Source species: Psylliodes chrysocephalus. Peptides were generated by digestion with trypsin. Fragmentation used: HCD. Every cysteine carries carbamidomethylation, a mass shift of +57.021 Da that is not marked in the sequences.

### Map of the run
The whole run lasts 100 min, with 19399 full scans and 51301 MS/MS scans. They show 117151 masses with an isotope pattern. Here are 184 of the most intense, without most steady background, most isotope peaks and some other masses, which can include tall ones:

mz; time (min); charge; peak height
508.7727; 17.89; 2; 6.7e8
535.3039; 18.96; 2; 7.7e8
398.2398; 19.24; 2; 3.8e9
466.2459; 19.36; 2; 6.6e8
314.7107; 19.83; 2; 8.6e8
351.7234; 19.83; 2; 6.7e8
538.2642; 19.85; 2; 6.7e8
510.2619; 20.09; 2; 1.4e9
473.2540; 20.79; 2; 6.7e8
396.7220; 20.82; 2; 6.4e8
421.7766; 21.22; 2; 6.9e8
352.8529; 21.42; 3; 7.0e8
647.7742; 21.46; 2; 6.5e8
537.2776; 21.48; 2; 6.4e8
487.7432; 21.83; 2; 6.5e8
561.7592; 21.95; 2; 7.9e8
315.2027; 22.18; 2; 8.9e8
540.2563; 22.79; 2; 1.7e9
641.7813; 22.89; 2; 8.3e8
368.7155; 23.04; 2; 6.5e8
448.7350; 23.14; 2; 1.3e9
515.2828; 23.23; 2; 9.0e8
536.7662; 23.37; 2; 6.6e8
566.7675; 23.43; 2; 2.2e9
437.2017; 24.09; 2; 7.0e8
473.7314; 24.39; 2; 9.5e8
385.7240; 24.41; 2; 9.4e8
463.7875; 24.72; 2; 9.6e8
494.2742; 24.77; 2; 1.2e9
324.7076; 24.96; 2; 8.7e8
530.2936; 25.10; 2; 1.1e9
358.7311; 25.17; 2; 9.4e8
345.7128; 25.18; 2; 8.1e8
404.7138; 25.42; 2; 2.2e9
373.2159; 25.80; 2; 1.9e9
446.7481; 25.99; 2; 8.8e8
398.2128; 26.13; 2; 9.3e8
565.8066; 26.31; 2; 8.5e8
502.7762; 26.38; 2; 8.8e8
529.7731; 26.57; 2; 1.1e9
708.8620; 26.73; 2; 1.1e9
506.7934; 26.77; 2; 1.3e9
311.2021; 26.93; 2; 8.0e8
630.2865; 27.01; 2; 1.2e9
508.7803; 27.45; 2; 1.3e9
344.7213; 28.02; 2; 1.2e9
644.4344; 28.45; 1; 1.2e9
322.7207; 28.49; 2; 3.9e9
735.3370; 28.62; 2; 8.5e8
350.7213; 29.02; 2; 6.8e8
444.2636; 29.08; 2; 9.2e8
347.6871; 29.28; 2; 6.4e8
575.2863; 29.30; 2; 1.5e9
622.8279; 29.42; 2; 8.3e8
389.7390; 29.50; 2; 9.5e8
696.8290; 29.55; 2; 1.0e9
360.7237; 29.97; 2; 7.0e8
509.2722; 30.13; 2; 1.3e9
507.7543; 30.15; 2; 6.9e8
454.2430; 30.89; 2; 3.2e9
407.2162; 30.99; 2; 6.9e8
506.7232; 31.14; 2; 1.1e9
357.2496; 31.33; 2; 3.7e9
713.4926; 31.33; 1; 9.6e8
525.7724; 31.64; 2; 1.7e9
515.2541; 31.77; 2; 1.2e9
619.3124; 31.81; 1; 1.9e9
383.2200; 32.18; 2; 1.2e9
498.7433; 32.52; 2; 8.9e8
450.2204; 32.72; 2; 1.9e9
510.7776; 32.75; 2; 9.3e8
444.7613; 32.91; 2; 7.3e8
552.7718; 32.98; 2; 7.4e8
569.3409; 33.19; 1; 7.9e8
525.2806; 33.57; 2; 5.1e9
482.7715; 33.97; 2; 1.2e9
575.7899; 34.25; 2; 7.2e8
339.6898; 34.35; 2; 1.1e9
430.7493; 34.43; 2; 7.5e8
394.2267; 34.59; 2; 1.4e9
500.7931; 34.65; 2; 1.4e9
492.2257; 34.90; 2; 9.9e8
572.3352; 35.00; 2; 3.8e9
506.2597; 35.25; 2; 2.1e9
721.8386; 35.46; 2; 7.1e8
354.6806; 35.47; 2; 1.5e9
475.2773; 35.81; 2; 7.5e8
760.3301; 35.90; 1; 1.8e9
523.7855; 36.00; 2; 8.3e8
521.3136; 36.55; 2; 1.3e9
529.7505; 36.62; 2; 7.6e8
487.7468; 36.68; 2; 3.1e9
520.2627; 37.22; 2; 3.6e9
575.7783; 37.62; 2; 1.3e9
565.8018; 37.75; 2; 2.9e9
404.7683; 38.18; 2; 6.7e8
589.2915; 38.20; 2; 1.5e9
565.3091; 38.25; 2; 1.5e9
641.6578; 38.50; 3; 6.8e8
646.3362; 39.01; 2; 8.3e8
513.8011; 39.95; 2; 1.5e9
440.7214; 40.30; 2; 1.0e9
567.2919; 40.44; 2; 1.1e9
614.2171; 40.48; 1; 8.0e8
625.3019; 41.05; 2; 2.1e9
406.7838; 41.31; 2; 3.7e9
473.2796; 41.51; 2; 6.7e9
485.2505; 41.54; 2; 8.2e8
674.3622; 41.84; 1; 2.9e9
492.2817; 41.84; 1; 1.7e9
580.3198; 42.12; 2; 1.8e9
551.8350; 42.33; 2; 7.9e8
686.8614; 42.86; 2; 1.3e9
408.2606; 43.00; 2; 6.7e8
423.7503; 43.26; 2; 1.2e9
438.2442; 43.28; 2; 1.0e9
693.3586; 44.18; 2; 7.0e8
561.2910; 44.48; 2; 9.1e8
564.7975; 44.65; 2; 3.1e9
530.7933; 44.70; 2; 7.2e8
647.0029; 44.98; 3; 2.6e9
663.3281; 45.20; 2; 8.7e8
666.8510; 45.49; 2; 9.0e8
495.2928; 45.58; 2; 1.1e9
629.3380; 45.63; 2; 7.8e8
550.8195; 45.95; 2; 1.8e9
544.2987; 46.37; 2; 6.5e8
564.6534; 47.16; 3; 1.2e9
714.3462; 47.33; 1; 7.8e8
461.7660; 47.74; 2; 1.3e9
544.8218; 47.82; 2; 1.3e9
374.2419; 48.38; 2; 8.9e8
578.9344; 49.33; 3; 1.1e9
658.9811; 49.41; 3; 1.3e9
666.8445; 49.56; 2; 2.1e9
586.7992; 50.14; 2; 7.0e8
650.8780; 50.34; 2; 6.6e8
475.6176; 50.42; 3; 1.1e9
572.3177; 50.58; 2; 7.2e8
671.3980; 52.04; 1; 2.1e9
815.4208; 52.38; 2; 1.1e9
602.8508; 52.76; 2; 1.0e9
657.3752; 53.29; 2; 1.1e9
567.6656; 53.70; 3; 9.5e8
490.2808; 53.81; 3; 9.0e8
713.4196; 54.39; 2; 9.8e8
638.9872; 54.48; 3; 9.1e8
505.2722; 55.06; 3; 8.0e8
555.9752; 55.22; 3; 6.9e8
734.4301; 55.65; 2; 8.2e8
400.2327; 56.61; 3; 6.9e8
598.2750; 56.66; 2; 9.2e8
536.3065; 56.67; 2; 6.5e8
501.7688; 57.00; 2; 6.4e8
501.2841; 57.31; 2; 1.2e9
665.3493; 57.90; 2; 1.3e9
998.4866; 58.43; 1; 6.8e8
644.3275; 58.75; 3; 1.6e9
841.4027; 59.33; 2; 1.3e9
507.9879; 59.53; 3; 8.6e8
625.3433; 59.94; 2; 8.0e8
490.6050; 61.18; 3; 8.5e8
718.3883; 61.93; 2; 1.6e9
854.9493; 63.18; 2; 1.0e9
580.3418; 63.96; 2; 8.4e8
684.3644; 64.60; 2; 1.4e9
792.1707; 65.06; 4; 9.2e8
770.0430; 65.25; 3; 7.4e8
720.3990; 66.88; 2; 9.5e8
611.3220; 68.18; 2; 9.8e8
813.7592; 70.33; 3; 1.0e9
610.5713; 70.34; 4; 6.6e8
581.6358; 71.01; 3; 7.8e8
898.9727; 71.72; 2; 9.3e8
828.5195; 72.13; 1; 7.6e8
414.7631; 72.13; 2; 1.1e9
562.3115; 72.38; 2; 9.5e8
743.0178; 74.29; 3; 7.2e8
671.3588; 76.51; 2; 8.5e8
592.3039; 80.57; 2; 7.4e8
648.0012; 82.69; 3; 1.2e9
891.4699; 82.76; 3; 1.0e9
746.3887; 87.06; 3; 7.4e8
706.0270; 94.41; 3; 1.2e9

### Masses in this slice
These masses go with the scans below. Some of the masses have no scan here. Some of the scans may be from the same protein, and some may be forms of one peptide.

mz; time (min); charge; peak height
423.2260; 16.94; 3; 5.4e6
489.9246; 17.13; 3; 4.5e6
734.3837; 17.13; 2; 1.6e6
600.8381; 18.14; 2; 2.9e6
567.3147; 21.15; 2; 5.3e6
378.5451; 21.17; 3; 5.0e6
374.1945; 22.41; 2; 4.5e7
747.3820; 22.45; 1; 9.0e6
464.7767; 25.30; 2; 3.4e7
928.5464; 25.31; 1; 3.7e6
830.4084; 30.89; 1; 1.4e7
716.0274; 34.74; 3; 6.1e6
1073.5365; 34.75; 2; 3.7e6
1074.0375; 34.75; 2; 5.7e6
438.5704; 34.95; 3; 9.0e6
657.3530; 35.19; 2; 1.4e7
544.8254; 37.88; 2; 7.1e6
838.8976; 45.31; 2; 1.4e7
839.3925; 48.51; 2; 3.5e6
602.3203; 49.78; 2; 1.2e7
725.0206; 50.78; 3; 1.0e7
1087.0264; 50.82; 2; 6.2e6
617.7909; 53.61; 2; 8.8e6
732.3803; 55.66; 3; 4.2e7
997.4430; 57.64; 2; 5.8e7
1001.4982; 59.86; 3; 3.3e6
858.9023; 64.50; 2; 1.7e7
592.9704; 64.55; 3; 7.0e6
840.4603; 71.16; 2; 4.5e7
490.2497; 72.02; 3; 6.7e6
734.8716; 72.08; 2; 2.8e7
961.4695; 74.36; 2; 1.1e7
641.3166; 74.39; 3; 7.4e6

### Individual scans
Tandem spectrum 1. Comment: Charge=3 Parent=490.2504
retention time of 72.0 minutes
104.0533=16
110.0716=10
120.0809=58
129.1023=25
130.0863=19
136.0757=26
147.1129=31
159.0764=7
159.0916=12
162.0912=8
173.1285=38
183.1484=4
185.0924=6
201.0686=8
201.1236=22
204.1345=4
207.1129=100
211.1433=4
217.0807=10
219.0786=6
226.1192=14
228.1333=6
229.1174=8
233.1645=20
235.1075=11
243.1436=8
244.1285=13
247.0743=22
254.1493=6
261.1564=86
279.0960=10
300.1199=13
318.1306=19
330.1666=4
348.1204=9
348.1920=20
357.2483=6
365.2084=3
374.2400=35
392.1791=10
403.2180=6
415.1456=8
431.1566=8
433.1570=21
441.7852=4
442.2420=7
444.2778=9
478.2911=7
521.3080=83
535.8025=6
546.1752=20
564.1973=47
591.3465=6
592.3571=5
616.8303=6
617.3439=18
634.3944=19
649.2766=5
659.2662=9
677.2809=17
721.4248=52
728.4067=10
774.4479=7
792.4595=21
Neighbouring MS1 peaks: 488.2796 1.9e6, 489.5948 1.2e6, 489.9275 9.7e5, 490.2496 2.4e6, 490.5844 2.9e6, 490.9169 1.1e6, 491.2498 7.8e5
Candidate peptides:
- MDTTDIASIFINK - 99%
Interpreted peaks: 104.0533 imm M | 120.0809 imm F | 129.1023 y(1)-H2O | 130.0863 y(1)-NH3 | 147.1129 y(1) | 159.0764 internal-AS | 173.1285 internal-SI-CO | 201.1236 internal-SI | 217.0807 internal-DT | 219.0786 a(2) | 228.1333 internal-IN | 229.1174 internal-DI | 243.1436 y(2)-H2O | 244.1285 y(2)-NH3 | 247.0743 b(2) | 261.1564 y(2) | 300.1199 internal-DTT-H2O | 318.1306 internal-DTT | 330.1666 internal-TDI | 348.1204 b(3) | 348.1920 internal-SIF | 374.2400 y(3) | 431.1566 b(4)-H2O | 433.1570 internal-DTTD | 521.3080 y(4) | 564.1973 b(5) | 634.3944 y(5) | 659.2662 b(6)-H2O | 677.2809 b(6) | 721.4248 y(6) | 774.4479 y(7)-H2O | 792.4595 y(7)

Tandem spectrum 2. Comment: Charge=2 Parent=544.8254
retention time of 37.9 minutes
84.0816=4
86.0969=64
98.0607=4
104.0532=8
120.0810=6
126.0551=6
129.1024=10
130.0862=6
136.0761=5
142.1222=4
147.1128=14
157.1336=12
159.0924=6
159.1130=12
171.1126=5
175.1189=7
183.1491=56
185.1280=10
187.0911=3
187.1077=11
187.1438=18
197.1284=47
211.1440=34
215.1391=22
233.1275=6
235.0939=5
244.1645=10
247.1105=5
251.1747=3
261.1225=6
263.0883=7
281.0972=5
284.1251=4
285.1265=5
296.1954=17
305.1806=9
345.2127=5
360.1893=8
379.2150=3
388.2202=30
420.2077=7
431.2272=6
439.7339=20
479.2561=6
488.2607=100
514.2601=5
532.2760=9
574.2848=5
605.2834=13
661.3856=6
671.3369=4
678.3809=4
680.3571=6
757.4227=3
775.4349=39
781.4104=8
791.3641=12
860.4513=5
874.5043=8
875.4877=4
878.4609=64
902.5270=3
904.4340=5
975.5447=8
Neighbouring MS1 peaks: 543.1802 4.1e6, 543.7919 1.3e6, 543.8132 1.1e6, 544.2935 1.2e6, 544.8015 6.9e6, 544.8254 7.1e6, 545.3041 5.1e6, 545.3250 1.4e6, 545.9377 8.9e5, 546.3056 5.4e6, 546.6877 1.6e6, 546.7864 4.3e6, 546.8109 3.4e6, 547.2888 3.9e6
Candidate peptides:
- ITVPYVATPK - 90%
Interpreted peaks: 84.0816 imm K-NH3 | 86.0969 imm L/I | 129.1024 y(1)-H2O | 130.0862 y(1)-NH3 | 136.0761 imm Y | 147.1128 y(1) | 187.1438 a(2) | 197.1284 b(2)-H2O | 215.1391 b(2) | 244.1645 y(2) | 296.1954 b(3)-H2O | 345.2127 y(3) | 360.1893 internal-VPY | 379.2150 y(7)-H2O++ | 388.2202 y(7)++ | 431.2272 internal-PYVA | 532.2760 internal-PYVAT | 678.3809 y(6) | 757.4227 y(7)-H2O | 775.4349 y(7) | 874.5043 y(8) | 975.5447 y(9)

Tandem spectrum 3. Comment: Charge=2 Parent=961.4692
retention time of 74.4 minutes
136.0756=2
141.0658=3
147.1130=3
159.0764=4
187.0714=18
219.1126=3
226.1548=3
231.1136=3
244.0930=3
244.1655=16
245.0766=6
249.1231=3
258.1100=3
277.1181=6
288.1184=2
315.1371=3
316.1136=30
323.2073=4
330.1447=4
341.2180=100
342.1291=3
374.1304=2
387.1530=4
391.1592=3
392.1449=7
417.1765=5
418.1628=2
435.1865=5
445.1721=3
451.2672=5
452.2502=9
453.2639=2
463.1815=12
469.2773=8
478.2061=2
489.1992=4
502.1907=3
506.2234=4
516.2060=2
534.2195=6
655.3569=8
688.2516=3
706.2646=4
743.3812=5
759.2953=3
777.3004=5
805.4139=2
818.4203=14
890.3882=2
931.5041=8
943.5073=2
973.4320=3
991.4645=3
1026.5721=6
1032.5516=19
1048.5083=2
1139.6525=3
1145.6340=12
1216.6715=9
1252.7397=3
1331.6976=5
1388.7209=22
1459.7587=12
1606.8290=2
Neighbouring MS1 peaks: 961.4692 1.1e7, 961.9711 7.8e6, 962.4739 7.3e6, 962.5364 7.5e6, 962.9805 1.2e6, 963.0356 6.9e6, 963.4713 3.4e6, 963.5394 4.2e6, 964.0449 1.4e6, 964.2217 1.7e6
Candidate peptides:
- ADEFAGDALTLYWQPPK - 99%
Interpreted peaks: 136.0756 imm Y | 147.1130 y(1) | 159.0764 a(2) | 187.0714 b(2) | 219.1126 internal-FA | 226.1548 y(2)-H2O | 244.0930 internal-AGD | 244.1655 y(2) | 245.0766 internal-DE | 249.1231 internal-EF-CO | 277.1181 internal-EF | 288.1184 a(3) | 316.1136 b(3) | 323.2073 y(3)-H2O | 341.2180 y(3) | 391.1592 internal-FAGD | 392.1449 internal-DEF | 435.1865 a(4) | 445.1721 b(4)-H2O | 451.2672 y(4)-H2O | 452.2502 y(4)-NH3 | 463.1815 b(4) | 469.2773 y(4) | 478.2061 internal-YWQ | 506.2234 a(5) | 516.2060 b(5)-H2O | 534.2195 b(5) | 655.3569 y(5) | 688.2516 b(7)-H2O | 706.2646 b(7) | 759.2953 b(8)-H2O | 777.3004 b(8) | 818.4203 y(6) | 890.3882 b(9) | 931.5041 y(7) | 973.4320 b(10)-H2O | 1032.5516 y(8) | 1145.6340 y(9) | 1216.6715 y(10) | 1331.6976 y(11) | 1388.7209 y(12) | 1459.7587 y(13) | 1606.8290 y(14)

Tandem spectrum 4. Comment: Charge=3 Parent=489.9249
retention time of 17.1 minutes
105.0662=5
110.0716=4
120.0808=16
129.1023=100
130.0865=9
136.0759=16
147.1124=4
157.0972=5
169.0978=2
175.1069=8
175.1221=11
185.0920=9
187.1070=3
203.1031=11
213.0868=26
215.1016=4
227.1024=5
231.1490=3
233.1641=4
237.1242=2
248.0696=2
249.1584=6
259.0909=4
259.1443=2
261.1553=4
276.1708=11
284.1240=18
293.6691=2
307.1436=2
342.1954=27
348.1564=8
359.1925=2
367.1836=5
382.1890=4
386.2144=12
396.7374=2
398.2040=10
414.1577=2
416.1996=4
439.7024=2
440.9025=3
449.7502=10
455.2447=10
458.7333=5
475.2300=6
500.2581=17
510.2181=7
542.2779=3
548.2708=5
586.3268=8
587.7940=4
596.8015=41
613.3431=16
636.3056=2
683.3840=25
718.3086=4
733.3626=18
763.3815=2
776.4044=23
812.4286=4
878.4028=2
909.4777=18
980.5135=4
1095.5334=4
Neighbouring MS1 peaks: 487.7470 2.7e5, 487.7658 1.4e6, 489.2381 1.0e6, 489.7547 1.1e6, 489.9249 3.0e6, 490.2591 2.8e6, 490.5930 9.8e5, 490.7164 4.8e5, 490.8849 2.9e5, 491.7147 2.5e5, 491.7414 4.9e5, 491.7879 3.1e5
Candidate peptides:
- FKPDAPEPPKADR - 99%
Interpreted peaks: 120.0808 imm F | 175.1221 y(1) | 259.1443 b(2)-NH3 | 276.1708 b(2) | 284.1240 internal-PDA | 293.6691 y(5)++ | 342.1954 y(6)++ | 398.2040 y(7)-NH3++ | 440.9025 y(12)+++ | 455.2447 y(8)++ | 510.2181 internal-PDAPE | 548.2708 y(10)++ | 586.3268 y(5) | 587.7940 y(11)-H2O++ | 596.8015 y(11)++ | 683.3840 y(6) | 812.4286 y(7) | 909.4777 y(8) | 980.5135 y(9) | 1095.5334 y(10)

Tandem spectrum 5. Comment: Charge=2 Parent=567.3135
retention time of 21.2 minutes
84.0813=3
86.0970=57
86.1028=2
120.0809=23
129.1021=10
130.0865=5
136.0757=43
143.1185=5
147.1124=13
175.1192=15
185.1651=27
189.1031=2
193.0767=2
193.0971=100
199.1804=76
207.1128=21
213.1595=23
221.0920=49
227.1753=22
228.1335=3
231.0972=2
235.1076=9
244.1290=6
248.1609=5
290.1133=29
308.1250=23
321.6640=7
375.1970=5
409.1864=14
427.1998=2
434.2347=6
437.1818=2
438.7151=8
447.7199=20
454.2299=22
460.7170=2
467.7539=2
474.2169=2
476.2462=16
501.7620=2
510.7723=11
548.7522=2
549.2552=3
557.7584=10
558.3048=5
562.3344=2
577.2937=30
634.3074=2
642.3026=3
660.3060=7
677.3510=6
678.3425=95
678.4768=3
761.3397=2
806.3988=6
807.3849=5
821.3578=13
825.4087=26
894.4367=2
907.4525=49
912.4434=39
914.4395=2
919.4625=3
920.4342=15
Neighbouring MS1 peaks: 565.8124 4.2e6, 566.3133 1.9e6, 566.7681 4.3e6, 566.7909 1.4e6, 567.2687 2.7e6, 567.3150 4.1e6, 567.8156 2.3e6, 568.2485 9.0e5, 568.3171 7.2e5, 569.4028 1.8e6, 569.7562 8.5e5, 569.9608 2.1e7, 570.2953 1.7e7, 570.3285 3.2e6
Candidate peptides:
- LITEDKWTK - 99%
Interpreted peaks: 84.0813 imm K-NH3 | 86.0970 imm L/I | 129.1021 y(1)-H2O | 130.0865 y(1)-NH3 | 147.1124 y(1) | 199.1804 a(2) | 227.1753 b(2) | 248.1609 y(2) | 434.2347 y(3) | 454.2299 y(7)++ | 474.2169 internal-TEDK | 501.7620 y(8)-H2O++ | 510.7723 y(8)++ | 558.3048 precursor-H2O++ | 562.3344 y(4) | 806.3988 y(6) | 907.4525 y(7)

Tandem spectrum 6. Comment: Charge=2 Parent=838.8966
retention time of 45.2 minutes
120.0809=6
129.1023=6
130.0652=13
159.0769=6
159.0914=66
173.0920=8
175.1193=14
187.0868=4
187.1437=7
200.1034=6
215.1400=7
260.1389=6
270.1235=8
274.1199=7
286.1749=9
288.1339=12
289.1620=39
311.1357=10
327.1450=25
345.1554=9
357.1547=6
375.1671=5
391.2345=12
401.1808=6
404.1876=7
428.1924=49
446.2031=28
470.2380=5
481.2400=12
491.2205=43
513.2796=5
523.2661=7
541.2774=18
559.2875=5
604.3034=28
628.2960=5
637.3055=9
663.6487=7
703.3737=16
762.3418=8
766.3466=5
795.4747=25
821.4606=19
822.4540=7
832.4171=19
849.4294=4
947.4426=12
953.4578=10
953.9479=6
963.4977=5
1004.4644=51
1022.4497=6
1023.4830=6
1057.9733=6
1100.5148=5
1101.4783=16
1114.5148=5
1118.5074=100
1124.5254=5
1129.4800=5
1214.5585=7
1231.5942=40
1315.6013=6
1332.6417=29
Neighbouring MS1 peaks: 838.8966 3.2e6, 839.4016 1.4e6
Candidate peptides:
- ASWTINGDEVISDNR - 99%
Interpreted peaks: 159.0769 b(2) | 159.0914 imm W | 175.1193 y(1) | 187.1437 internal-TI-CO | 215.1400 internal-TI | 260.1389 internal-WT-CO | 270.1235 internal-WT-H2O | 274.1199 internal-SW | 288.1339 internal-WT | 289.1620 y(2) | 327.1450 b(3)-H2O | 345.1554 b(3) | 357.1547 internal-SWT-H2O | 375.1671 internal-SWT | 404.1876 y(3) | 428.1924 b(4)-H2O | 446.2031 b(4) | 491.2205 y(4) | 541.2774 b(5)-H2O | 559.2875 b(5) | 604.3034 y(5) | 703.3737 y(6) | 832.4171 y(7) | 947.4426 y(8) | 1004.4644 y(9) | 1101.4783 y(10)-NH3 | 1118.5074 y(10) | 1214.5585 y(11)-NH3 | 1231.5942 y(11) | 1315.6013 y(12)-NH3 | 1332.6417 y(12)

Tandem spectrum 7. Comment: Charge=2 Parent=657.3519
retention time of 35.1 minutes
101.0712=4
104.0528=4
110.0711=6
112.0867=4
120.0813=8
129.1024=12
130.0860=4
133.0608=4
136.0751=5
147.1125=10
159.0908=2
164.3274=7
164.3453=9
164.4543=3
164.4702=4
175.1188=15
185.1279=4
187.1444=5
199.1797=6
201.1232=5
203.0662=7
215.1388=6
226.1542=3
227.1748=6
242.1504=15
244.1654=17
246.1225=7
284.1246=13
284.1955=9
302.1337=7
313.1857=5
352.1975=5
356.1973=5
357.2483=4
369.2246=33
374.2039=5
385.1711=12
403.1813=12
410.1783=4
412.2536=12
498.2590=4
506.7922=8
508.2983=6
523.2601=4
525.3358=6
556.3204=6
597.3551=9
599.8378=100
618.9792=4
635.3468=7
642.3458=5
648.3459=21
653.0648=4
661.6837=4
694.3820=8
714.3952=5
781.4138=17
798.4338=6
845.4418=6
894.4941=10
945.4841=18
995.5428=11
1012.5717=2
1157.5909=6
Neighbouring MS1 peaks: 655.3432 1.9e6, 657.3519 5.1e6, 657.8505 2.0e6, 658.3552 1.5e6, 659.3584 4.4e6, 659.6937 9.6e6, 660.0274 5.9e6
Candidate peptides:
- DSVTLSWRPPR - 99%
Interpreted peaks: 112.0867 imm R-NH3 | 159.0908 imm W | 175.1188 y(1) | 187.1444 internal-TL-CO | 201.1232 internal-VT | 203.0662 b(2) | 215.1388 internal-TL | 284.1246 b(3)-H2O | 302.1337 b(3) | 352.1975 y(3)-NH3 | 369.2246 y(3) | 385.1711 b(4)-H2O | 403.1813 b(4) | 498.2590 b(5)-H2O | 506.7922 y(8)++ | 508.2983 y(4)-NH3 | 525.3358 y(4) | 556.3204 y(9)++ | 599.8378 y(10)++ | 648.3459 precursor-H2O++ | 694.3820 y(5)-NH3 | 781.4138 y(6)-NH3 | 798.4338 y(6) | 894.4941 y(7)-NH3 | 945.4841 b(8) | 995.5428 y(8)-NH3 | 1012.5717 y(8)

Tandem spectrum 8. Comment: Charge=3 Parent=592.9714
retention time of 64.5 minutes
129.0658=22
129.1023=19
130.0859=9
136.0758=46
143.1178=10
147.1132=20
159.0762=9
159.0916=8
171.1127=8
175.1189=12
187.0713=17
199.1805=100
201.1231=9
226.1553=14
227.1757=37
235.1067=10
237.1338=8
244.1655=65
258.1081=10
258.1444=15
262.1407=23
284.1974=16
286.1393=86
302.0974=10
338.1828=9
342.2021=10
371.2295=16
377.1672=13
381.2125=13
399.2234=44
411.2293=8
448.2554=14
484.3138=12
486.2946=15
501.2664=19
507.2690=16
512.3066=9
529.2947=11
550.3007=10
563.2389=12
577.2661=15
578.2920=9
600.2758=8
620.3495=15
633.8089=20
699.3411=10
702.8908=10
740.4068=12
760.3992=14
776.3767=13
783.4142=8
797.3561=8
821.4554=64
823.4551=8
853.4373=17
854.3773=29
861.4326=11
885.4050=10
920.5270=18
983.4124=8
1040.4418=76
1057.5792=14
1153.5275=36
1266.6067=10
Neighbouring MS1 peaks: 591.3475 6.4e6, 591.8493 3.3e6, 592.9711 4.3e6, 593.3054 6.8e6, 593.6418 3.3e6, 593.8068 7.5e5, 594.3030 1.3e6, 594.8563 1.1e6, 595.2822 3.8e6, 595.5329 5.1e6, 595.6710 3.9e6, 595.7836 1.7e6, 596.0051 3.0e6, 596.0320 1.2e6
Candidate peptides:
- AGEDFSIHVPYIGFPK - 99%
Interpreted peaks: 129.0658 b(2) | 129.1023 y(1)-H2O | 130.0859 y(1)-NH3 | 136.0758 imm Y | 147.1132 y(1) | 226.1553 y(2)-H2O | 244.1655 y(2) | 258.1081 b(3) | 302.0974 internal-GED | 338.1828 internal-SIH | 411.2293 y(7)++ | 448.2554 y(4) | 507.2690 y(13)+++ | 529.2947 y(9)++ | 620.3495 y(11)-H2O++ | 702.8908 y(12)++ | 760.3992 y(13)++ | 821.4554 y(7) | 853.4373 y(15)++ | 920.5270 y(8) | 1057.5792 y(9)

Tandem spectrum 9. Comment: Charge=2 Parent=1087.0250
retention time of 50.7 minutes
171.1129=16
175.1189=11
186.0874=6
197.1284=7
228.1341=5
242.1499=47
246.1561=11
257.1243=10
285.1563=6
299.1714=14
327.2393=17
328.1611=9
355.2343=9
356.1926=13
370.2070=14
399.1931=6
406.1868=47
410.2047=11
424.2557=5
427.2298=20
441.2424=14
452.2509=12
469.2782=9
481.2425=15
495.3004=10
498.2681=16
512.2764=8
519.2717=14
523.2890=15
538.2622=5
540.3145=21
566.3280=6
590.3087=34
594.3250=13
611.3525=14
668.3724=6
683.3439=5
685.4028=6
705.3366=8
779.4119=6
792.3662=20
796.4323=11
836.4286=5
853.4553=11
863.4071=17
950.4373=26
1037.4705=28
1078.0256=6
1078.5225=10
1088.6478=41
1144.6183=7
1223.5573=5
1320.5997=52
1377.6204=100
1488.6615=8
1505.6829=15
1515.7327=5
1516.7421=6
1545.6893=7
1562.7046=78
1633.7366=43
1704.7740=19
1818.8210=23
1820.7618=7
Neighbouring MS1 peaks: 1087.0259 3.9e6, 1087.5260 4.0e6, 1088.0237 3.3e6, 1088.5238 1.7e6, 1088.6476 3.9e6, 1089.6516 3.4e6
Candidate peptides:
- VAAINAAGQGPWSSASDAICAR - 99%
Interpreted peaks: 171.1129 b(2) | 175.1189 y(1) | 186.0874 internal-NA | 228.1341 internal-IN | 242.1499 b(3) | 246.1561 y(2) | 257.1243 internal-NAA | 299.1714 internal-AIN | 327.2393 a(4) | 328.1611 internal-AAGQ | 355.2343 b(4) | 370.2070 internal-AAIN | 406.1868 y(3) | 452.2509 b(5)-NH3 | 469.2782 b(5) | 519.2717 y(4) | 523.2890 b(6)-NH3 | 540.3145 b(6) | 590.3087 y(5) | 594.3250 b(7)-NH3 | 611.3525 b(7) | 668.3724 b(8) | 705.3366 y(6) | 779.4119 b(9)-NH3 | 792.3662 y(7) | 796.4323 b(9) | 836.4286 b(10)-NH3 | 853.4553 b(10) | 863.4071 y(8) | 950.4373 y(9) | 1037.4705 y(10) | 1078.0256 precursor-H2O++ | 1078.5225 precursor-NH3++ | 1223.5573 y(11) | 1320.5997 y(12) | 1377.6204 y(13) | 1488.6615 y(14)-NH3 | 1505.6829 y(14) | 1545.6893 y(15)-NH3 | 1562.7046 y(15) | 1633.7366 y(16) | 1704.7740 y(17) | 1818.8210 y(18)

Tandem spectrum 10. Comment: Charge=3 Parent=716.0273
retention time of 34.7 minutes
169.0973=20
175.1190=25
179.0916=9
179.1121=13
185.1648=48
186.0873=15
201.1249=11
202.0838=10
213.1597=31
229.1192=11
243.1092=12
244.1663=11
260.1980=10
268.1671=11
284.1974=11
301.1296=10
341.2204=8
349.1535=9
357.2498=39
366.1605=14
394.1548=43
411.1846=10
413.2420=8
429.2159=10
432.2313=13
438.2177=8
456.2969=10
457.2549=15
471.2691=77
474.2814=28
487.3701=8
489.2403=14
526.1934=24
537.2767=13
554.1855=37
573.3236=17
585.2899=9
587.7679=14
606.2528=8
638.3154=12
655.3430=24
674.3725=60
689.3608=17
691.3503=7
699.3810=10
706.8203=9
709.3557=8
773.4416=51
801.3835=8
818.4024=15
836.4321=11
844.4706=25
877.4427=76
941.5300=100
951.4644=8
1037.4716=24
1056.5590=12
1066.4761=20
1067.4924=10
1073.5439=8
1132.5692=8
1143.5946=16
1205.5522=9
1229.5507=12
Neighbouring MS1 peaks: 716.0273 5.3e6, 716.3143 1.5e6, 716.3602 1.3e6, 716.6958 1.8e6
Candidate peptides:
- VIAENQYGQSDPAVTSEPIK - 99%
Interpreted peaks: 169.0973 internal-PA | 185.1648 a(2) | 186.0873 internal-GQ | 201.1249 internal-VT | 213.1597 b(2) | 243.1092 internal-NQ | 260.1980 y(2) | 268.1671 internal-PAV | 284.1974 b(3) | 349.1535 internal-QYG | 357.2498 y(3) | 413.2420 b(4) | 471.2691 y(9)++ | 573.3236 y(5) | 585.2899 internal-PAVTSE | 638.3154 b(6)-NH3 | 655.3430 b(6) | 674.3725 y(6) | 773.4416 y(7) | 801.3835 b(7)-NH3 | 818.4024 b(7) | 844.4706 y(8) | 941.5300 y(9) | 1056.5590 y(10) | 1073.5439 precursor++ | 1143.5946 y(11) | 1205.5522 b(11)

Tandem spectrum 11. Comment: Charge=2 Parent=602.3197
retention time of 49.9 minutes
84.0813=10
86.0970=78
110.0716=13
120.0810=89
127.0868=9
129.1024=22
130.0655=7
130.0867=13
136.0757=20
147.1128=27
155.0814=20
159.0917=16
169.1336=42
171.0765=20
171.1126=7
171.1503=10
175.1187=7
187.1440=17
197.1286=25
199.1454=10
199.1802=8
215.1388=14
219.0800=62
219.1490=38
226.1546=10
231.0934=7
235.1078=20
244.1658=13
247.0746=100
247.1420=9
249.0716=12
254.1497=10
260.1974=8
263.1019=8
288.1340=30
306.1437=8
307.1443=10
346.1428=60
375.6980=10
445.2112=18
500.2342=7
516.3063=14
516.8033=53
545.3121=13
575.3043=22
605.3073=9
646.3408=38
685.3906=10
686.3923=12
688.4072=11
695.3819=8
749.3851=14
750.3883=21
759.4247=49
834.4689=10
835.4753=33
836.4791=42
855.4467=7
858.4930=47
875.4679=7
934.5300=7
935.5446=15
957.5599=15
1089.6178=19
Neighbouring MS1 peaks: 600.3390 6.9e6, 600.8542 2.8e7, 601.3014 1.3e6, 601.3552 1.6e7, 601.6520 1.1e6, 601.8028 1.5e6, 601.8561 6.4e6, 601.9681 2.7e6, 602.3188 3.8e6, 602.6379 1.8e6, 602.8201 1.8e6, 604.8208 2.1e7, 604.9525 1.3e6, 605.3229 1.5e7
Candidate peptides:
- DMVVIAGEELK - 99%
Interpreted peaks: 84.0813 imm K-NH3 | 86.0970 imm L/I | 129.1024 y(1)-H2O | 130.0867 y(1)-NH3 | 147.1128 y(1) | 219.0800 a(2) | 247.0746 b(2) | 260.1974 y(2) | 346.1428 b(3) | 445.2112 b(4) | 575.3043 y(5) | 646.3408 y(6) | 759.4247 y(7) | 858.4930 y(8) | 957.5599 y(9)

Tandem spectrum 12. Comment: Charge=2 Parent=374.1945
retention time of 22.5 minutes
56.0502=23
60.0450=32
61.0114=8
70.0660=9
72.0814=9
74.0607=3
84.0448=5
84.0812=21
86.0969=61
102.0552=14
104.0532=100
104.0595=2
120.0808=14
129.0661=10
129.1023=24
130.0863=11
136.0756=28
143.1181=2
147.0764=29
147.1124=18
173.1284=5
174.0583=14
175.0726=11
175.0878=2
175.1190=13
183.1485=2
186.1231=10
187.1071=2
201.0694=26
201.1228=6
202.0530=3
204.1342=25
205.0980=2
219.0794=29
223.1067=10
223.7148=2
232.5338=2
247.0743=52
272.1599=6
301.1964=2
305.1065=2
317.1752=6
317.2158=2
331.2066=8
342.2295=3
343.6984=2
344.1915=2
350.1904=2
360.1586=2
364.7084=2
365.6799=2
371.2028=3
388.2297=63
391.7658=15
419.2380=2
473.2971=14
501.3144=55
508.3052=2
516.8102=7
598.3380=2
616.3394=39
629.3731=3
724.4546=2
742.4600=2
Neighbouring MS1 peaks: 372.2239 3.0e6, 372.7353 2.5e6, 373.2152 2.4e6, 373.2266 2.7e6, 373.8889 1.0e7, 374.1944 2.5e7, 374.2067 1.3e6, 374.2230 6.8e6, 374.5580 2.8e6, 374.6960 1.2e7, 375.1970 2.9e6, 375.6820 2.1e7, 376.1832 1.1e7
Candidate peptides:
- MDLGGVR - 98%
Interpreted peaks: 72.0814 imm V | 86.0969 imm L/I | 104.0532 imm M | 175.1190 y(1) | 219.0794 a(2) | 247.0743 b(2) | 331.2066 y(3) | 360.1586 b(3) | 365.6799 precursor-NH3++ | 371.2028 y(4)-NH3 | 388.2297 y(4) | 501.3144 y(5) | 616.3394 y(6)

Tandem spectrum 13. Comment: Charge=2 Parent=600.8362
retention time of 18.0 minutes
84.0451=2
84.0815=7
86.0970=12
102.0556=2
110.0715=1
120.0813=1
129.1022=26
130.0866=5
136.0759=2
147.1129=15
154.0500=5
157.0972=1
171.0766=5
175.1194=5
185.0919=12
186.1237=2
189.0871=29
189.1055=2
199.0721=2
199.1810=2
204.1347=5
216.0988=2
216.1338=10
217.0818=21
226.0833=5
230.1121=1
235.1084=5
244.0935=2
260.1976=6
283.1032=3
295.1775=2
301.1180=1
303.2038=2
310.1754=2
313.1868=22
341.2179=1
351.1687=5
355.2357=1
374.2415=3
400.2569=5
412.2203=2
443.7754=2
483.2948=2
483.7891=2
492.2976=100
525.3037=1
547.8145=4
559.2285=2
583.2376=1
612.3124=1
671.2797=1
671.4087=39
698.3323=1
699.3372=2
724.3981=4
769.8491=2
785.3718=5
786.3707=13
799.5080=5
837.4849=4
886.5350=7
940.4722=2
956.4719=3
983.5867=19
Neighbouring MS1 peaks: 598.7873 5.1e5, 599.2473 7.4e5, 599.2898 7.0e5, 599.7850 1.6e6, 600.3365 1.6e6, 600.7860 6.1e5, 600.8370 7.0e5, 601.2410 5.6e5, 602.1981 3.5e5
Candidate peptides:
- SEPSKPSINIK via the M+1 peak - 99%
Interpreted peaks: 84.0451 imm E-H2O | 84.0815 imm K-NH3 | 86.0970 imm L/I | 102.0556 imm E | 129.1022 y(1)-H2O | 130.0866 y(1)-NH3 | 147.1129 y(1) | 157.0972 internal-PS-CO | 185.0919 internal-PS | 189.0871 a(2) | 199.0721 b(2)-H2O | 216.1338 internal-SK | 217.0818 b(2) | 260.1976 y(2) | 295.1775 internal-PSK-H2O | 313.1868 internal-PSK | 341.2179 internal-INI | 374.2415 y(3) | 400.2569 y(7)++ | 412.2203 internal-PSIN | 443.7754 y(8)++ | 483.2948 y(9)-H2O++ | 483.7891 y(9)-NH3++ | 492.2976 y(9)++ | 525.3037 internal-PSINI | 547.8145 y(10)-H2O++ | 671.4087 y(6) | 799.5080 y(7) | 886.5350 y(8) | 940.4722 b(9) | 983.5867 y(9)

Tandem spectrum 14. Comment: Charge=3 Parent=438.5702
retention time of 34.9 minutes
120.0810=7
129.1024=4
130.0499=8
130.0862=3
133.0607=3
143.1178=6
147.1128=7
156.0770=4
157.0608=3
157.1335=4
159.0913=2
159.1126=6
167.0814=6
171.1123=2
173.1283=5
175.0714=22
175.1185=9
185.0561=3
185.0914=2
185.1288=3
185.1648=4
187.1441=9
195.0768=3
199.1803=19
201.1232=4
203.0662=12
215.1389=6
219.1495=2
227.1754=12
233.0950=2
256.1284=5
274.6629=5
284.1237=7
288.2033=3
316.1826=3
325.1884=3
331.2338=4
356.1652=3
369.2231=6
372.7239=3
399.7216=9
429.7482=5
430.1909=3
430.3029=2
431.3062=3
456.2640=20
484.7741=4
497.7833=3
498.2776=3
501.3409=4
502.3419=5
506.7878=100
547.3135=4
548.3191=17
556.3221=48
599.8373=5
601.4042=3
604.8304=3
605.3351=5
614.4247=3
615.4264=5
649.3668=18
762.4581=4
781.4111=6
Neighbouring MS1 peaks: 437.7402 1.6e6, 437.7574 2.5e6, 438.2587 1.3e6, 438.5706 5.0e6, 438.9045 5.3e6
Same neutral mass as scan 7, at another charge and at about the same time. Recurring here: scan 7's b(2), y(1), y(3), y(8)++, y(9)++ and y(10)++.
Candidate peptides:
- DSVTLSWRPPR - 99%
Interpreted peaks: 159.0913 imm W | 173.1283 internal-VT-CO | 175.0714 a(2) | 175.1185 y(1) | 185.0561 b(2)-H2O | 187.1441 internal-TL-CO | 201.1232 internal-VT | 203.0662 b(2) | 215.1389 internal-TL | 284.1237 b(3)-H2O | 369.2231 y(3) | 399.7216 y(6)++ | 456.2640 y(7)++ | 497.7833 y(8)-H2O++ | 498.2776 y(8)-NH3++ | 506.7878 y(8)++ | 547.3135 y(9)-H2O++ | 556.3221 y(9)++ | 599.8373 y(10)++ | 781.4111 y(6)-NH3
Likely co-fragmented peptide: EMLAVAIK, 2+, precursor 437.76. Ions: 147.1128 y(1) | 331.2338 y(3) | 430.3029 y(4) | 501.3409 y(5) | 614.4247 y(6)

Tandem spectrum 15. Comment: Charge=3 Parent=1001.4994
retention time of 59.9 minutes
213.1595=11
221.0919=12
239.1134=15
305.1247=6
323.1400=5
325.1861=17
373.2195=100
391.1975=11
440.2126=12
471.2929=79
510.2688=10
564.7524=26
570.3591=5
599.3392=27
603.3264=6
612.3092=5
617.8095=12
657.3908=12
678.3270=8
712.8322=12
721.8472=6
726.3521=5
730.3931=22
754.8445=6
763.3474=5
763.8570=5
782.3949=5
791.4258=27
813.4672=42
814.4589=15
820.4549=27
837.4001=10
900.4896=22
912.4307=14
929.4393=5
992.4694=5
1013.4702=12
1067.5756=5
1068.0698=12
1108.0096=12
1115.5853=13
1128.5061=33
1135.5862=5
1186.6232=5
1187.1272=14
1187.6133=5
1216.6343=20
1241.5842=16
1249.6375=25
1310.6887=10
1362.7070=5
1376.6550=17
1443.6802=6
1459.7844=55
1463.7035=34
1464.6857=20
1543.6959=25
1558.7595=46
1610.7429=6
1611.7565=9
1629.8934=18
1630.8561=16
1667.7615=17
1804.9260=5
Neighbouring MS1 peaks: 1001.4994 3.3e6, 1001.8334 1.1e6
Candidate peptides:
- RPVGSDNWTDINSTPINDTVYSVPNLK - 99%
Interpreted peaks: 325.1861 internal-PIN | 440.2126 internal-PIND | 471.2929 y(4) | 564.7524 b(10)++ | 570.3591 y(5) | 612.3092 b(6) | 657.3908 y(6) | 678.3270 b(12)++ | 712.8322 b(13)-H2O++ | 721.8472 b(13)++ | 726.3521 b(7) | 730.3931 y(13)++ | 763.3474 b(14)-H2O++ | 763.8570 b(14)-NH3++ | 820.4549 y(7) | 912.4307 b(8) | 1013.4702 b(9) | 1128.5061 b(10) | 1135.5862 y(10) | 1241.5842 b(11) | 1249.6375 y(11) | 1362.7070 y(12) | 1459.7844 y(13) | 1543.6959 b(14)

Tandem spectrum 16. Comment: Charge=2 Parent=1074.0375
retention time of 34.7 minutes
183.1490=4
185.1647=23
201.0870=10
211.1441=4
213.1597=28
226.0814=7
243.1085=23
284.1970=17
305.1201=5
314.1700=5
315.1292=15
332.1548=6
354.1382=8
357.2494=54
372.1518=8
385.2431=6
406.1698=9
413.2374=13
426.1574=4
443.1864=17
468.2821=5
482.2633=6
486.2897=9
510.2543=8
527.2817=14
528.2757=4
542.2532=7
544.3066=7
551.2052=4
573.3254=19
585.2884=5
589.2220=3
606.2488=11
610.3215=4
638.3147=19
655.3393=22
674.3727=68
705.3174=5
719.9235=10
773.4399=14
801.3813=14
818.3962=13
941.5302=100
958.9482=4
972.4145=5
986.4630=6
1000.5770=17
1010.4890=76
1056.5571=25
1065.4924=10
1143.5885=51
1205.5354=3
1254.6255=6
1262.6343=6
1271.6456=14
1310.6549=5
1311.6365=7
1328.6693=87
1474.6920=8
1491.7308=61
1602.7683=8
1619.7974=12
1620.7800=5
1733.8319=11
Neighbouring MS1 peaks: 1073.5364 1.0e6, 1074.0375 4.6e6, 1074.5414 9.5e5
Candidate peptides:
- VIAENQYGQSDPAVTSEPIK via the M+1 peak - 99%
Interpreted peaks: 183.1490 internal-PI-CO | 185.1647 a(2) | 201.0870 internal-AE | 211.1441 internal-PI | 213.1597 b(2) | 243.1085 internal-NQ | 284.1970 b(3) | 314.1700 internal-IAE | 315.1292 internal-AEN | 354.1382 internal-ENQ-H2O | 357.2494 y(3) | 372.1518 internal-ENQ | 385.2431 a(4) | 406.1698 internal-NQY | 413.2374 b(4) | 443.1864 internal-AENQ | 468.2821 y(4)-H2O | 486.2897 y(4) | 510.2543 b(5)-NH3 | 527.2817 b(5) | 573.3254 y(5) | 585.2884 internal-PAVTSE | 638.3147 b(6)-NH3 | 655.3393 b(6) | 674.3727 y(6) | 773.4399 y(7) | 801.3813 b(7)-NH3 | 818.3962 b(7) | 941.5302 y(9) | 958.9482 y(18)-NH3++ | 986.4630 b(9)-NH3 | 1056.5571 y(10) | 1143.5885 y(11) | 1205.5354 b(11) | 1254.6255 y(12)-NH3 | 1271.6456 y(12) | 1310.6549 y(13)-H2O | 1311.6365 y(13)-NH3 | 1328.6693 y(13) | 1474.6920 y(14)-NH3 | 1491.7308 y(14) | 1602.7683 y(15)-NH3 | 1619.7974 y(15) | 1733.8319 y(16)

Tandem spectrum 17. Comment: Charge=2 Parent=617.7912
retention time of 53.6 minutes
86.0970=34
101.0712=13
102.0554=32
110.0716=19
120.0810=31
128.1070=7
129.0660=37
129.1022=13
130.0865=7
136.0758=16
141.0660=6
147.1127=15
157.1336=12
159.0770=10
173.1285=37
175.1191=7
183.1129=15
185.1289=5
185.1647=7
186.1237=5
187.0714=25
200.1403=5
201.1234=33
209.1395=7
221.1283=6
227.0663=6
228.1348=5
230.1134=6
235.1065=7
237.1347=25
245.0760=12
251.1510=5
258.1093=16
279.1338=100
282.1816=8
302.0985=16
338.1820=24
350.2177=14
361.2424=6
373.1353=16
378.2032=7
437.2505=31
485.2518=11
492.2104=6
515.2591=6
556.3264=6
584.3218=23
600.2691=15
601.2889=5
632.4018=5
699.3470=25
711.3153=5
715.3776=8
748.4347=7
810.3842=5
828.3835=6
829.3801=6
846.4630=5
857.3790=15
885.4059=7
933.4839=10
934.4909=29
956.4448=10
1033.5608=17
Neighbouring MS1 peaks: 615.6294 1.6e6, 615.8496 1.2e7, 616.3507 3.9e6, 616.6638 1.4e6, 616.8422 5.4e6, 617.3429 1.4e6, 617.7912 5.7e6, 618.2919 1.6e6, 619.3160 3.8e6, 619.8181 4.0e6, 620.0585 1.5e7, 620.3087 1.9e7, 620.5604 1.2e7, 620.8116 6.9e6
Compared with scan 8, this peptide measures about 542.32 Da lighter. The peaks in common include that scan's b(2) and b(3). Shifted by that mass: that scan's y(7) to 279.1338 (y(2) here), y(8) to 378.2032 (y(3) here), y(9) to 515.2591 (y(4) here).
Candidate peptides:
- AGEDFSIHVPY - 99%
Interpreted peaks: 86.0970 imm L/I | 101.0712 a(2) | 102.0554 imm E | 110.0716 imm H | 120.0810 imm F | 129.0660 b(2) | 136.0758 imm Y | 230.1134 a(3) | 258.1093 b(3) | 279.1338 y(2) | 302.0985 internal-GED | 338.1820 internal-SIH | 350.2177 internal-IHV | 373.1353 b(4) | 378.2032 y(3) | 437.2505 internal-SIHV | 485.2518 internal-FSIH | 515.2591 y(4) | 715.3776 y(6) | 829.3801 a(8) | 857.3790 b(8) | 956.4448 b(9)

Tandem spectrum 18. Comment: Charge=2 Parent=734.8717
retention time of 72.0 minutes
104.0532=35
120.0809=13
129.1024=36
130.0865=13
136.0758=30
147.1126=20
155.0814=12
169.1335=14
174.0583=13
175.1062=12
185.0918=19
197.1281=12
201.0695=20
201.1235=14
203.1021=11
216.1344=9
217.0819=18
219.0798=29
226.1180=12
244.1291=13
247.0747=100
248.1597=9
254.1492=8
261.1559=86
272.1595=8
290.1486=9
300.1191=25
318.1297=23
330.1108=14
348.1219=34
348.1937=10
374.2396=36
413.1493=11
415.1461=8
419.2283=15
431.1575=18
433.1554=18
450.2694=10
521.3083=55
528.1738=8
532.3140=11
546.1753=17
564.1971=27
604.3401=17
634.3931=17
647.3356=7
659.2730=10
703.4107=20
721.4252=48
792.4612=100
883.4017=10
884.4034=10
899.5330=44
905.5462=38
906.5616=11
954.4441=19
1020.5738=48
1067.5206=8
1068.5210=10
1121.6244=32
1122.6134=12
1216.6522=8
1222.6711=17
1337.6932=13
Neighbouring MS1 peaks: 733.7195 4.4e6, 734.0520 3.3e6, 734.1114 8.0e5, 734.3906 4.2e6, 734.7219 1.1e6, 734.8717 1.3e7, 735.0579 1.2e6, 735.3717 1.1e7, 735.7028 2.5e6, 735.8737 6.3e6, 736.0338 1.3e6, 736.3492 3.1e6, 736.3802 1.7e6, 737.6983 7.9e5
Same neutral mass as scan 1, at another charge and at about the same time. The peaks in common include that scan's b(5), y(1), y(2), y(3), y(4), y(5), y(6) and y(7).
Candidate peptides:
- MDTTDIASIFINK - 99%
Interpreted peaks: 104.0532 imm M | 120.0809 imm F | 129.1024 y(1)-H2O | 130.0865 y(1)-NH3 | 147.1126 y(1) | 175.1062 internal-TT-CO | 185.0918 internal-TT-H2O | 201.1235 internal-SI | 203.1021 internal-TT | 217.0819 internal-DT | 219.0798 a(2) | 244.1291 y(2)-NH3 | 247.0747 b(2) | 254.1492 internal-IAS-H2O | 261.1559 y(2) | 272.1595 internal-IAS | 300.1191 internal-DTT-H2O | 318.1297 internal-DTT | 330.1108 b(3)-H2O | 348.1219 b(3) | 348.1937 internal-SIF | 374.2396 y(3) | 419.2283 internal-ASIF | 431.1575 b(4)-H2O | 433.1554 internal-DTTD | 521.3083 y(4) | 564.1971 b(5) | 634.3931 y(5) | 659.2730 b(6)-H2O | 703.4107 y(6)-H2O | 721.4252 y(6) | 792.4612 y(7) | 905.5462 y(8) | 1020.5738 y(9) | 1121.6244 y(10) | 1222.6711 y(11) | 1337.6932 y(12)

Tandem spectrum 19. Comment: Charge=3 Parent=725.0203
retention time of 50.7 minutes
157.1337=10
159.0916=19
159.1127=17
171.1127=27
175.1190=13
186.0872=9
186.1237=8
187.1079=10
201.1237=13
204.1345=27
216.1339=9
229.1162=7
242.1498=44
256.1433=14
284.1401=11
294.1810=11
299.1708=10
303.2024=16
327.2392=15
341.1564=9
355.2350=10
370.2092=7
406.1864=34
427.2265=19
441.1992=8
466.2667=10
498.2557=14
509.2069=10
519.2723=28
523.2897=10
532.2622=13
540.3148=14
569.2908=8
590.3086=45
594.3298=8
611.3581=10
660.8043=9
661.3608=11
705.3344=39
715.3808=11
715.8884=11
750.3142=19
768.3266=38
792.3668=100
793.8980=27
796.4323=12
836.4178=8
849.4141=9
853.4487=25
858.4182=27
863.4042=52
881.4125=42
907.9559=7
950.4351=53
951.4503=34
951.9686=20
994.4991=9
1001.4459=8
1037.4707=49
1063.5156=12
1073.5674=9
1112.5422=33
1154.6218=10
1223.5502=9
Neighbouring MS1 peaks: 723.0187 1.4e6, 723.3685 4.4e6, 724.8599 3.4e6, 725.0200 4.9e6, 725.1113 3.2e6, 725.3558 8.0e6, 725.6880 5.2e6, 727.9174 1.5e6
The same neutral mass as scan 9, in a different charge state and at about the same time. Recurring here: scan 9's y(4), y(5), y(6), y(7), y(8), y(9), y(10) and y(11).
Candidate peptides:
- VAAINAAGQGPWSSASDAICAR - 99%
Interpreted peaks: 159.0916 imm W | 171.1127 b(2) | 175.1190 y(1) | 186.0872 internal-NA | 242.1498 b(3) | 256.1433 internal-PW-CO | 284.1401 internal-PW | 299.1708 internal-AIN | 327.2392 a(4) | 355.2350 b(4) | 370.2092 internal-AAIN | 406.1864 y(3) | 519.2723 y(4) | 523.2897 b(6)-NH3 | 540.3148 b(6) | 590.3086 y(5) | 594.3298 b(7)-NH3 | 660.8043 y(12)++ | 705.3344 y(6) | 792.3668 y(7) | 796.4323 b(9) | 853.4487 b(10) | 863.4042 y(8) | 950.4351 y(9) | 1037.4707 y(10) | 1223.5502 y(11)
Likely co-fragmented peptide: NQHESTALLSVEGTTSKPESWFYVGK, 4+, precursor 724.61. Ions: 204.1345 y(2) | 303.2024 y(3) | 466.2667 y(4) | 509.2069 b(4) | 768.3266 b(7) | 881.4125 b(8) | 994.4991 b(9) | 1112.5422 y(9)

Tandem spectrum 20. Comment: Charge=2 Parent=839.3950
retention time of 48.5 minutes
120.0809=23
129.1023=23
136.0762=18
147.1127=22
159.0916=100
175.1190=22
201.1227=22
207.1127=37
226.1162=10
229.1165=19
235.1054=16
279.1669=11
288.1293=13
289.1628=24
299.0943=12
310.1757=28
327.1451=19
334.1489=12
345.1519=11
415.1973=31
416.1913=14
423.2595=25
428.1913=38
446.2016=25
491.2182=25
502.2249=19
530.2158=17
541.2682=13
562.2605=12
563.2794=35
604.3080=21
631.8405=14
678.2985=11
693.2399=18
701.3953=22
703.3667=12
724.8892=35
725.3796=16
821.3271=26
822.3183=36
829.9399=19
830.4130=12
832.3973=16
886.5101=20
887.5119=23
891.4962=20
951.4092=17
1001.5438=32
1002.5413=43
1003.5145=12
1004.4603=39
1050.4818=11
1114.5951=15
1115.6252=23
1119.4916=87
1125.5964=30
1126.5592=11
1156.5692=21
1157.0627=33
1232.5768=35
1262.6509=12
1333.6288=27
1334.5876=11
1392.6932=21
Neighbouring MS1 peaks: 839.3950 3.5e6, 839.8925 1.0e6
Against scan 6, the neutral mass is about 1.00 Da heavier. The peaks in common include that scan's b(3), b(4), y(1), y(2), y(4), y(5), y(6) and y(9). Moved by the same mass: that scan's y(10) to 1119.4916, y(11) to 1232.5768, y(12) to 1333.6288.
Candidate peptides:
- ASWTIN[+0.9840]GDEVISDNR - 90%
Interpreted peaks: 159.0916 imm W | 175.1190 y(1) | 289.1628 y(2) | 327.1451 b(3)-H2O | 345.1519 b(3) | 428.1913 b(4)-H2O | 446.2016 b(4) | 491.2182 y(4) | 541.2682 b(5)-H2O | 604.3080 y(5) | 703.3667 y(6) | 1004.4603 y(9) | 1119.4916 y(10) | 1232.5768 y(11) | 1333.6288 y(12)

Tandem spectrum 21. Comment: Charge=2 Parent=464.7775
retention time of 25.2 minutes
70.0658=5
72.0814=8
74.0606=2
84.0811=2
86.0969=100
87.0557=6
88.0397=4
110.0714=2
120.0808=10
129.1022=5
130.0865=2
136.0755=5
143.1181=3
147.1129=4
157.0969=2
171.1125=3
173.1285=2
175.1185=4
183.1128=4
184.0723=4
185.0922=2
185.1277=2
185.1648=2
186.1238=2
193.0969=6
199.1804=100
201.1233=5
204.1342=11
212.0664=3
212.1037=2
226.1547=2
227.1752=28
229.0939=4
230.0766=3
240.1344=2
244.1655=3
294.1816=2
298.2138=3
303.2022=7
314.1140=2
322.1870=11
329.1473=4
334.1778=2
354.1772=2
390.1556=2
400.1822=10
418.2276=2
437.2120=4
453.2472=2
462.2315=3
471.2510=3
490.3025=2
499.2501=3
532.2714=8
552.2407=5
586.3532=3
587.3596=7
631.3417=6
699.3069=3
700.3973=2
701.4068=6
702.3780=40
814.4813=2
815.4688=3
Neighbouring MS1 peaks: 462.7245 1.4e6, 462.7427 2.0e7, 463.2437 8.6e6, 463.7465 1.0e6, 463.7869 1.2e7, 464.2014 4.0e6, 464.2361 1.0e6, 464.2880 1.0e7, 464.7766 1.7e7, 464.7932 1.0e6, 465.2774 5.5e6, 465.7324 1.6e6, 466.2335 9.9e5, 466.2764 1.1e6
Candidate peptides:
- LIAVNDVGK - 99%
Interpreted peaks: 72.0814 imm V | 84.0811 imm K-NH3 | 86.0969 imm L/I | 87.0557 imm N | 88.0397 imm D | 129.1022 y(1)-H2O | 130.0865 y(1)-NH3 | 143.1181 internal-AV-CO | 147.1129 y(1) | 157.0969 internal-VG | 171.1125 internal-AV | 185.1277 internal-IA | 186.1238 y(2)-H2O | 199.1804 a(2) | 204.1342 y(2) | 227.1752 b(2) | 230.0766 internal-ND | 298.2138 b(3) | 303.2022 y(3) | 329.1473 internal-VND | 400.1822 internal-AVND | 418.2276 y(4) | 532.2714 y(5) | 631.3417 y(6) | 702.3780 y(7) | 815.4688 y(8)

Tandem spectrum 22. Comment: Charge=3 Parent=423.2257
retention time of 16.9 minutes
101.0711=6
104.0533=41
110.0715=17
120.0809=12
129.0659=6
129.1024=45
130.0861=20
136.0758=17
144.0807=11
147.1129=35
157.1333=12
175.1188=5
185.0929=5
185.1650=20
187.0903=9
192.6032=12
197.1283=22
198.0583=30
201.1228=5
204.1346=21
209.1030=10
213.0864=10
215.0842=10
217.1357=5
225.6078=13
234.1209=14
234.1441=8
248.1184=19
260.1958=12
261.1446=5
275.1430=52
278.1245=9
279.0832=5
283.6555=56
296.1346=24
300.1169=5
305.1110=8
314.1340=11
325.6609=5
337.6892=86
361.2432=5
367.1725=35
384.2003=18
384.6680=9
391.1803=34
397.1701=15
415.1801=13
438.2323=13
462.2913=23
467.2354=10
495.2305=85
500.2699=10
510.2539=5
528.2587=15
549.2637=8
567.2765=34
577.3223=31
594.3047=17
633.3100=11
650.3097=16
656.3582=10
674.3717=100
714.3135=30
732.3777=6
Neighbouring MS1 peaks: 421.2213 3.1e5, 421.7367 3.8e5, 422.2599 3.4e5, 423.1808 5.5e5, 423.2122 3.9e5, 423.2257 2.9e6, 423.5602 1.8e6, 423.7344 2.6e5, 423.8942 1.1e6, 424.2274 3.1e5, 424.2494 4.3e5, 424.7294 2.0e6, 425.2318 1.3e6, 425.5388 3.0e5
Candidate peptides:
- ASHAQVPDTTLK - 99%
Interpreted peaks: 101.0711 imm Q | 110.0715 imm H | 129.1024 y(1)-H2O | 130.0861 y(1)-NH3 | 147.1129 y(1) | 185.0929 internal-PD-CO | 197.1283 internal-VP | 209.1030 internal-HA | 213.0864 internal-PD | 248.1184 b(5)++ | 260.1958 y(2) | 278.1245 b(3)-H2O | 296.1346 b(3) | 314.1340 internal-PDT | 337.6892 y(6)++ | 361.2432 y(3) | 367.1725 b(4) | 415.1801 internal-PDTT | 462.2913 y(4) | 467.2354 a(5) | 495.2305 b(5) | 577.3223 y(5) | 594.3047 b(6) | 656.3582 y(6)-H2O | 674.3717 y(6)

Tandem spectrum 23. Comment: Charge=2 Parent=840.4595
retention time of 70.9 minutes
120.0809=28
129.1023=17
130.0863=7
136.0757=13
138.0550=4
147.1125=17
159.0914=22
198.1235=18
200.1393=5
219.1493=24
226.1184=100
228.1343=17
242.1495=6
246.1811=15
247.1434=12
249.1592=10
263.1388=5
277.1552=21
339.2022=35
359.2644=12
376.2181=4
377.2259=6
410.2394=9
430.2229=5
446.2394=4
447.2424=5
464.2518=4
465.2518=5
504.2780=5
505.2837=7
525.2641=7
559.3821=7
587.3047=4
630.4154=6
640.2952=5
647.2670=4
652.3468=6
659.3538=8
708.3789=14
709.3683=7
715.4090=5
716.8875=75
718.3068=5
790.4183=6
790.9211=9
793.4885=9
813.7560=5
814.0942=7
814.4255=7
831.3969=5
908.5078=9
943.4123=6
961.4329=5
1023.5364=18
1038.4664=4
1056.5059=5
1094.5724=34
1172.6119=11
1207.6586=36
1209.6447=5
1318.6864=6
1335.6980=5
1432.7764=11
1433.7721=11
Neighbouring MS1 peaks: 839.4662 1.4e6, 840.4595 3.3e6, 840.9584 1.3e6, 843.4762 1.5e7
Candidate peptides:
- VFPQLADDYASIIVK via the M+1 peak - 99%
Interpreted peaks: 120.0809 imm F | 129.1023 y(1)-H2O | 130.0863 y(1)-NH3 | 136.0757 imm Y | 147.1125 y(1) | 198.1235 internal-PQ-CO | 219.1493 a(2) | 226.1184 internal-PQ | 242.1495 internal-QL | 246.1811 y(2) | 247.1434 b(2) | 339.2022 internal-PQL | 359.2644 y(3) | 410.2394 internal-PQLA | 446.2394 y(8)-NH3++ | 525.2641 internal-PQLAD | 559.3821 y(5) | 630.4154 y(6) | 640.2952 internal-PQLADD | 659.3538 y(12)-H2O++ | 708.3789 y(13)-NH3++ | 716.8875 y(13)++ | 790.4183 y(14)++ | 790.9211 y(14)++ M+1 | 793.4885 y(7) | 908.5078 y(8) | 1023.5364 y(9) | 1094.5724 y(10) | 1207.6586 y(11) | 1318.6864 y(12)-NH3 | 1432.7764 y(13) | 1433.7721 y(13) M+1

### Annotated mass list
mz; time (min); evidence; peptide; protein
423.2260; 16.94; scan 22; ASHAQVPDTTLK; non-specific serine/threonine protein kinase (A0A9P0CR31)
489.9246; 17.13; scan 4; FKPDAPEPPKADR; non-specific serine/threonine protein kinase (A0A9P0CR31)
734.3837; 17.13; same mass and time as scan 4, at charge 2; FKPDAPEPPKADR; non-specific serine/threonine protein kinase (A0A9P0CR31)
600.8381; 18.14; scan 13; SEPSKPSINIK via the M+1 peak; non-specific serine/threonine protein kinase (A0A9P0CR31)
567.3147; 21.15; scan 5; LITEDKWTK; non-specific serine/threonine protein kinase (A0A9P0CR31)
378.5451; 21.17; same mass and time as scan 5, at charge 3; LITEDKWTK; non-specific serine/threonine protein kinase (A0A9P0CR31)
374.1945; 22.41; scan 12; MDLGGVR; non-specific serine/threonine protein kinase (A0A9P0CR31)
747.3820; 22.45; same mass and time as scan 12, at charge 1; MDLGGVR; non-specific serine/threonine protein kinase (A0A9P0CR31)
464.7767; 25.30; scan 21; LIAVNDVGK; non-specific serine/threonine protein kinase (A0A9P0CR31)
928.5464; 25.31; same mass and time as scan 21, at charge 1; LIAVNDVGK; non-specific serine/threonine protein kinase (A0A9P0CR31)
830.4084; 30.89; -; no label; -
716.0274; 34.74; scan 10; VIAENQYGQSDPAVTSEPIK; non-specific serine/threonine protein kinase (A0A9P0CR31)
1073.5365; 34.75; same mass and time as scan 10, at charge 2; VIAENQYGQSDPAVTSEPIK; non-specific serine/threonine protein kinase (A0A9P0CR31)
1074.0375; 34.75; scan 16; VIAENQYGQSDPAVTSEPIK via the M+1 peak; non-specific serine/threonine protein kinase (A0A9P0CR31)
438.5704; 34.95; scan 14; DSVTLSWRPPR; non-specific serine/threonine protein kinase (A0A9P0CR31)
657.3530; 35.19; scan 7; DSVTLSWRPPR; non-specific serine/threonine protein kinase (A0A9P0CR31)
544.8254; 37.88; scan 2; ITVPYVATPK; non-specific serine/threonine protein kinase (A0A9P0CR31)
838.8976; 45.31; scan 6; ASWTINGDEVISDNR; non-specific serine/threonine protein kinase (A0A9P0CR31)
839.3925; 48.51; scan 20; ASWTIN[+0.9840]GDEVISDNR; non-specific serine/threonine protein kinase (A0A9P0CR31)
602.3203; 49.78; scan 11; DMVVIAGEELK; non-specific serine/threonine protein kinase (A0A9P0CR31)
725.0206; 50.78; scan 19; VAAINAAGQGPWSSASDAICAR; non-specific serine/threonine protein kinase (A0A9P0CR31)
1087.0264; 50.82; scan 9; VAAINAAGQGPWSSASDAICAR; non-specific serine/threonine protein kinase (A0A9P0CR31)
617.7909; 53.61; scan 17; AGEDFSIHVPY; non-specific serine/threonine protein kinase (A0A9P0CR31)
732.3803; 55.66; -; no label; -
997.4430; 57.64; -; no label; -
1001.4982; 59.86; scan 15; RPVGSDNWTDINSTPINDTVYSVPNLK; non-specific serine/threonine protein kinase (A0A9P0CR31)
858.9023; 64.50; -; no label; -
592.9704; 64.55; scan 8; AGEDFSIHVPYIGFPK; non-specific serine/threonine protein kinase (A0A9P0CR31)
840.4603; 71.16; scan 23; VFPQLADDYASIIVK via the M+1 peak; non-specific serine/threonine protein kinase (A0A9P0CR31)
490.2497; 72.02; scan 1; MDTTDIASIFINK; non-specific serine/threonine protein kinase (A0A9P0CR31)
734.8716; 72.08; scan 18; MDTTDIASIFINK; non-specific serine/threonine protein kinase (A0A9P0CR31)
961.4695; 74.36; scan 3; ADEFAGDALTLYWQPPK; non-specific serine/threonine protein kinase (A0A9P0CR31)
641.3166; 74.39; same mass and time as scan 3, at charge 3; ADEFAGDALTLYWQPPK; non-specific serine/threonine protein kinase (A0A9P0CR31)

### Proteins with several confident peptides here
- Scans 1, 2, 3, 4, 5, 6, 7, 8, 9, 10, 11, 12, 13, 14, 15, 16, 17, 18, 19, 20, 21, 22 and 23: 18 peptides of non-specific serine/threonine protein kinase (PSYICH_LOCUS4557, A0A9P0CR31). These scans cover residues 6414-6426, 6430-6440, 6455-6481, 6490-6509, 6519-6525, 6531-6546, 6565-6579, 6620-6636, 6685-6704, 6752-6772, 6786-6807, 6823-6843, 6846-6860 and 6863-6875 of its 8904 residues.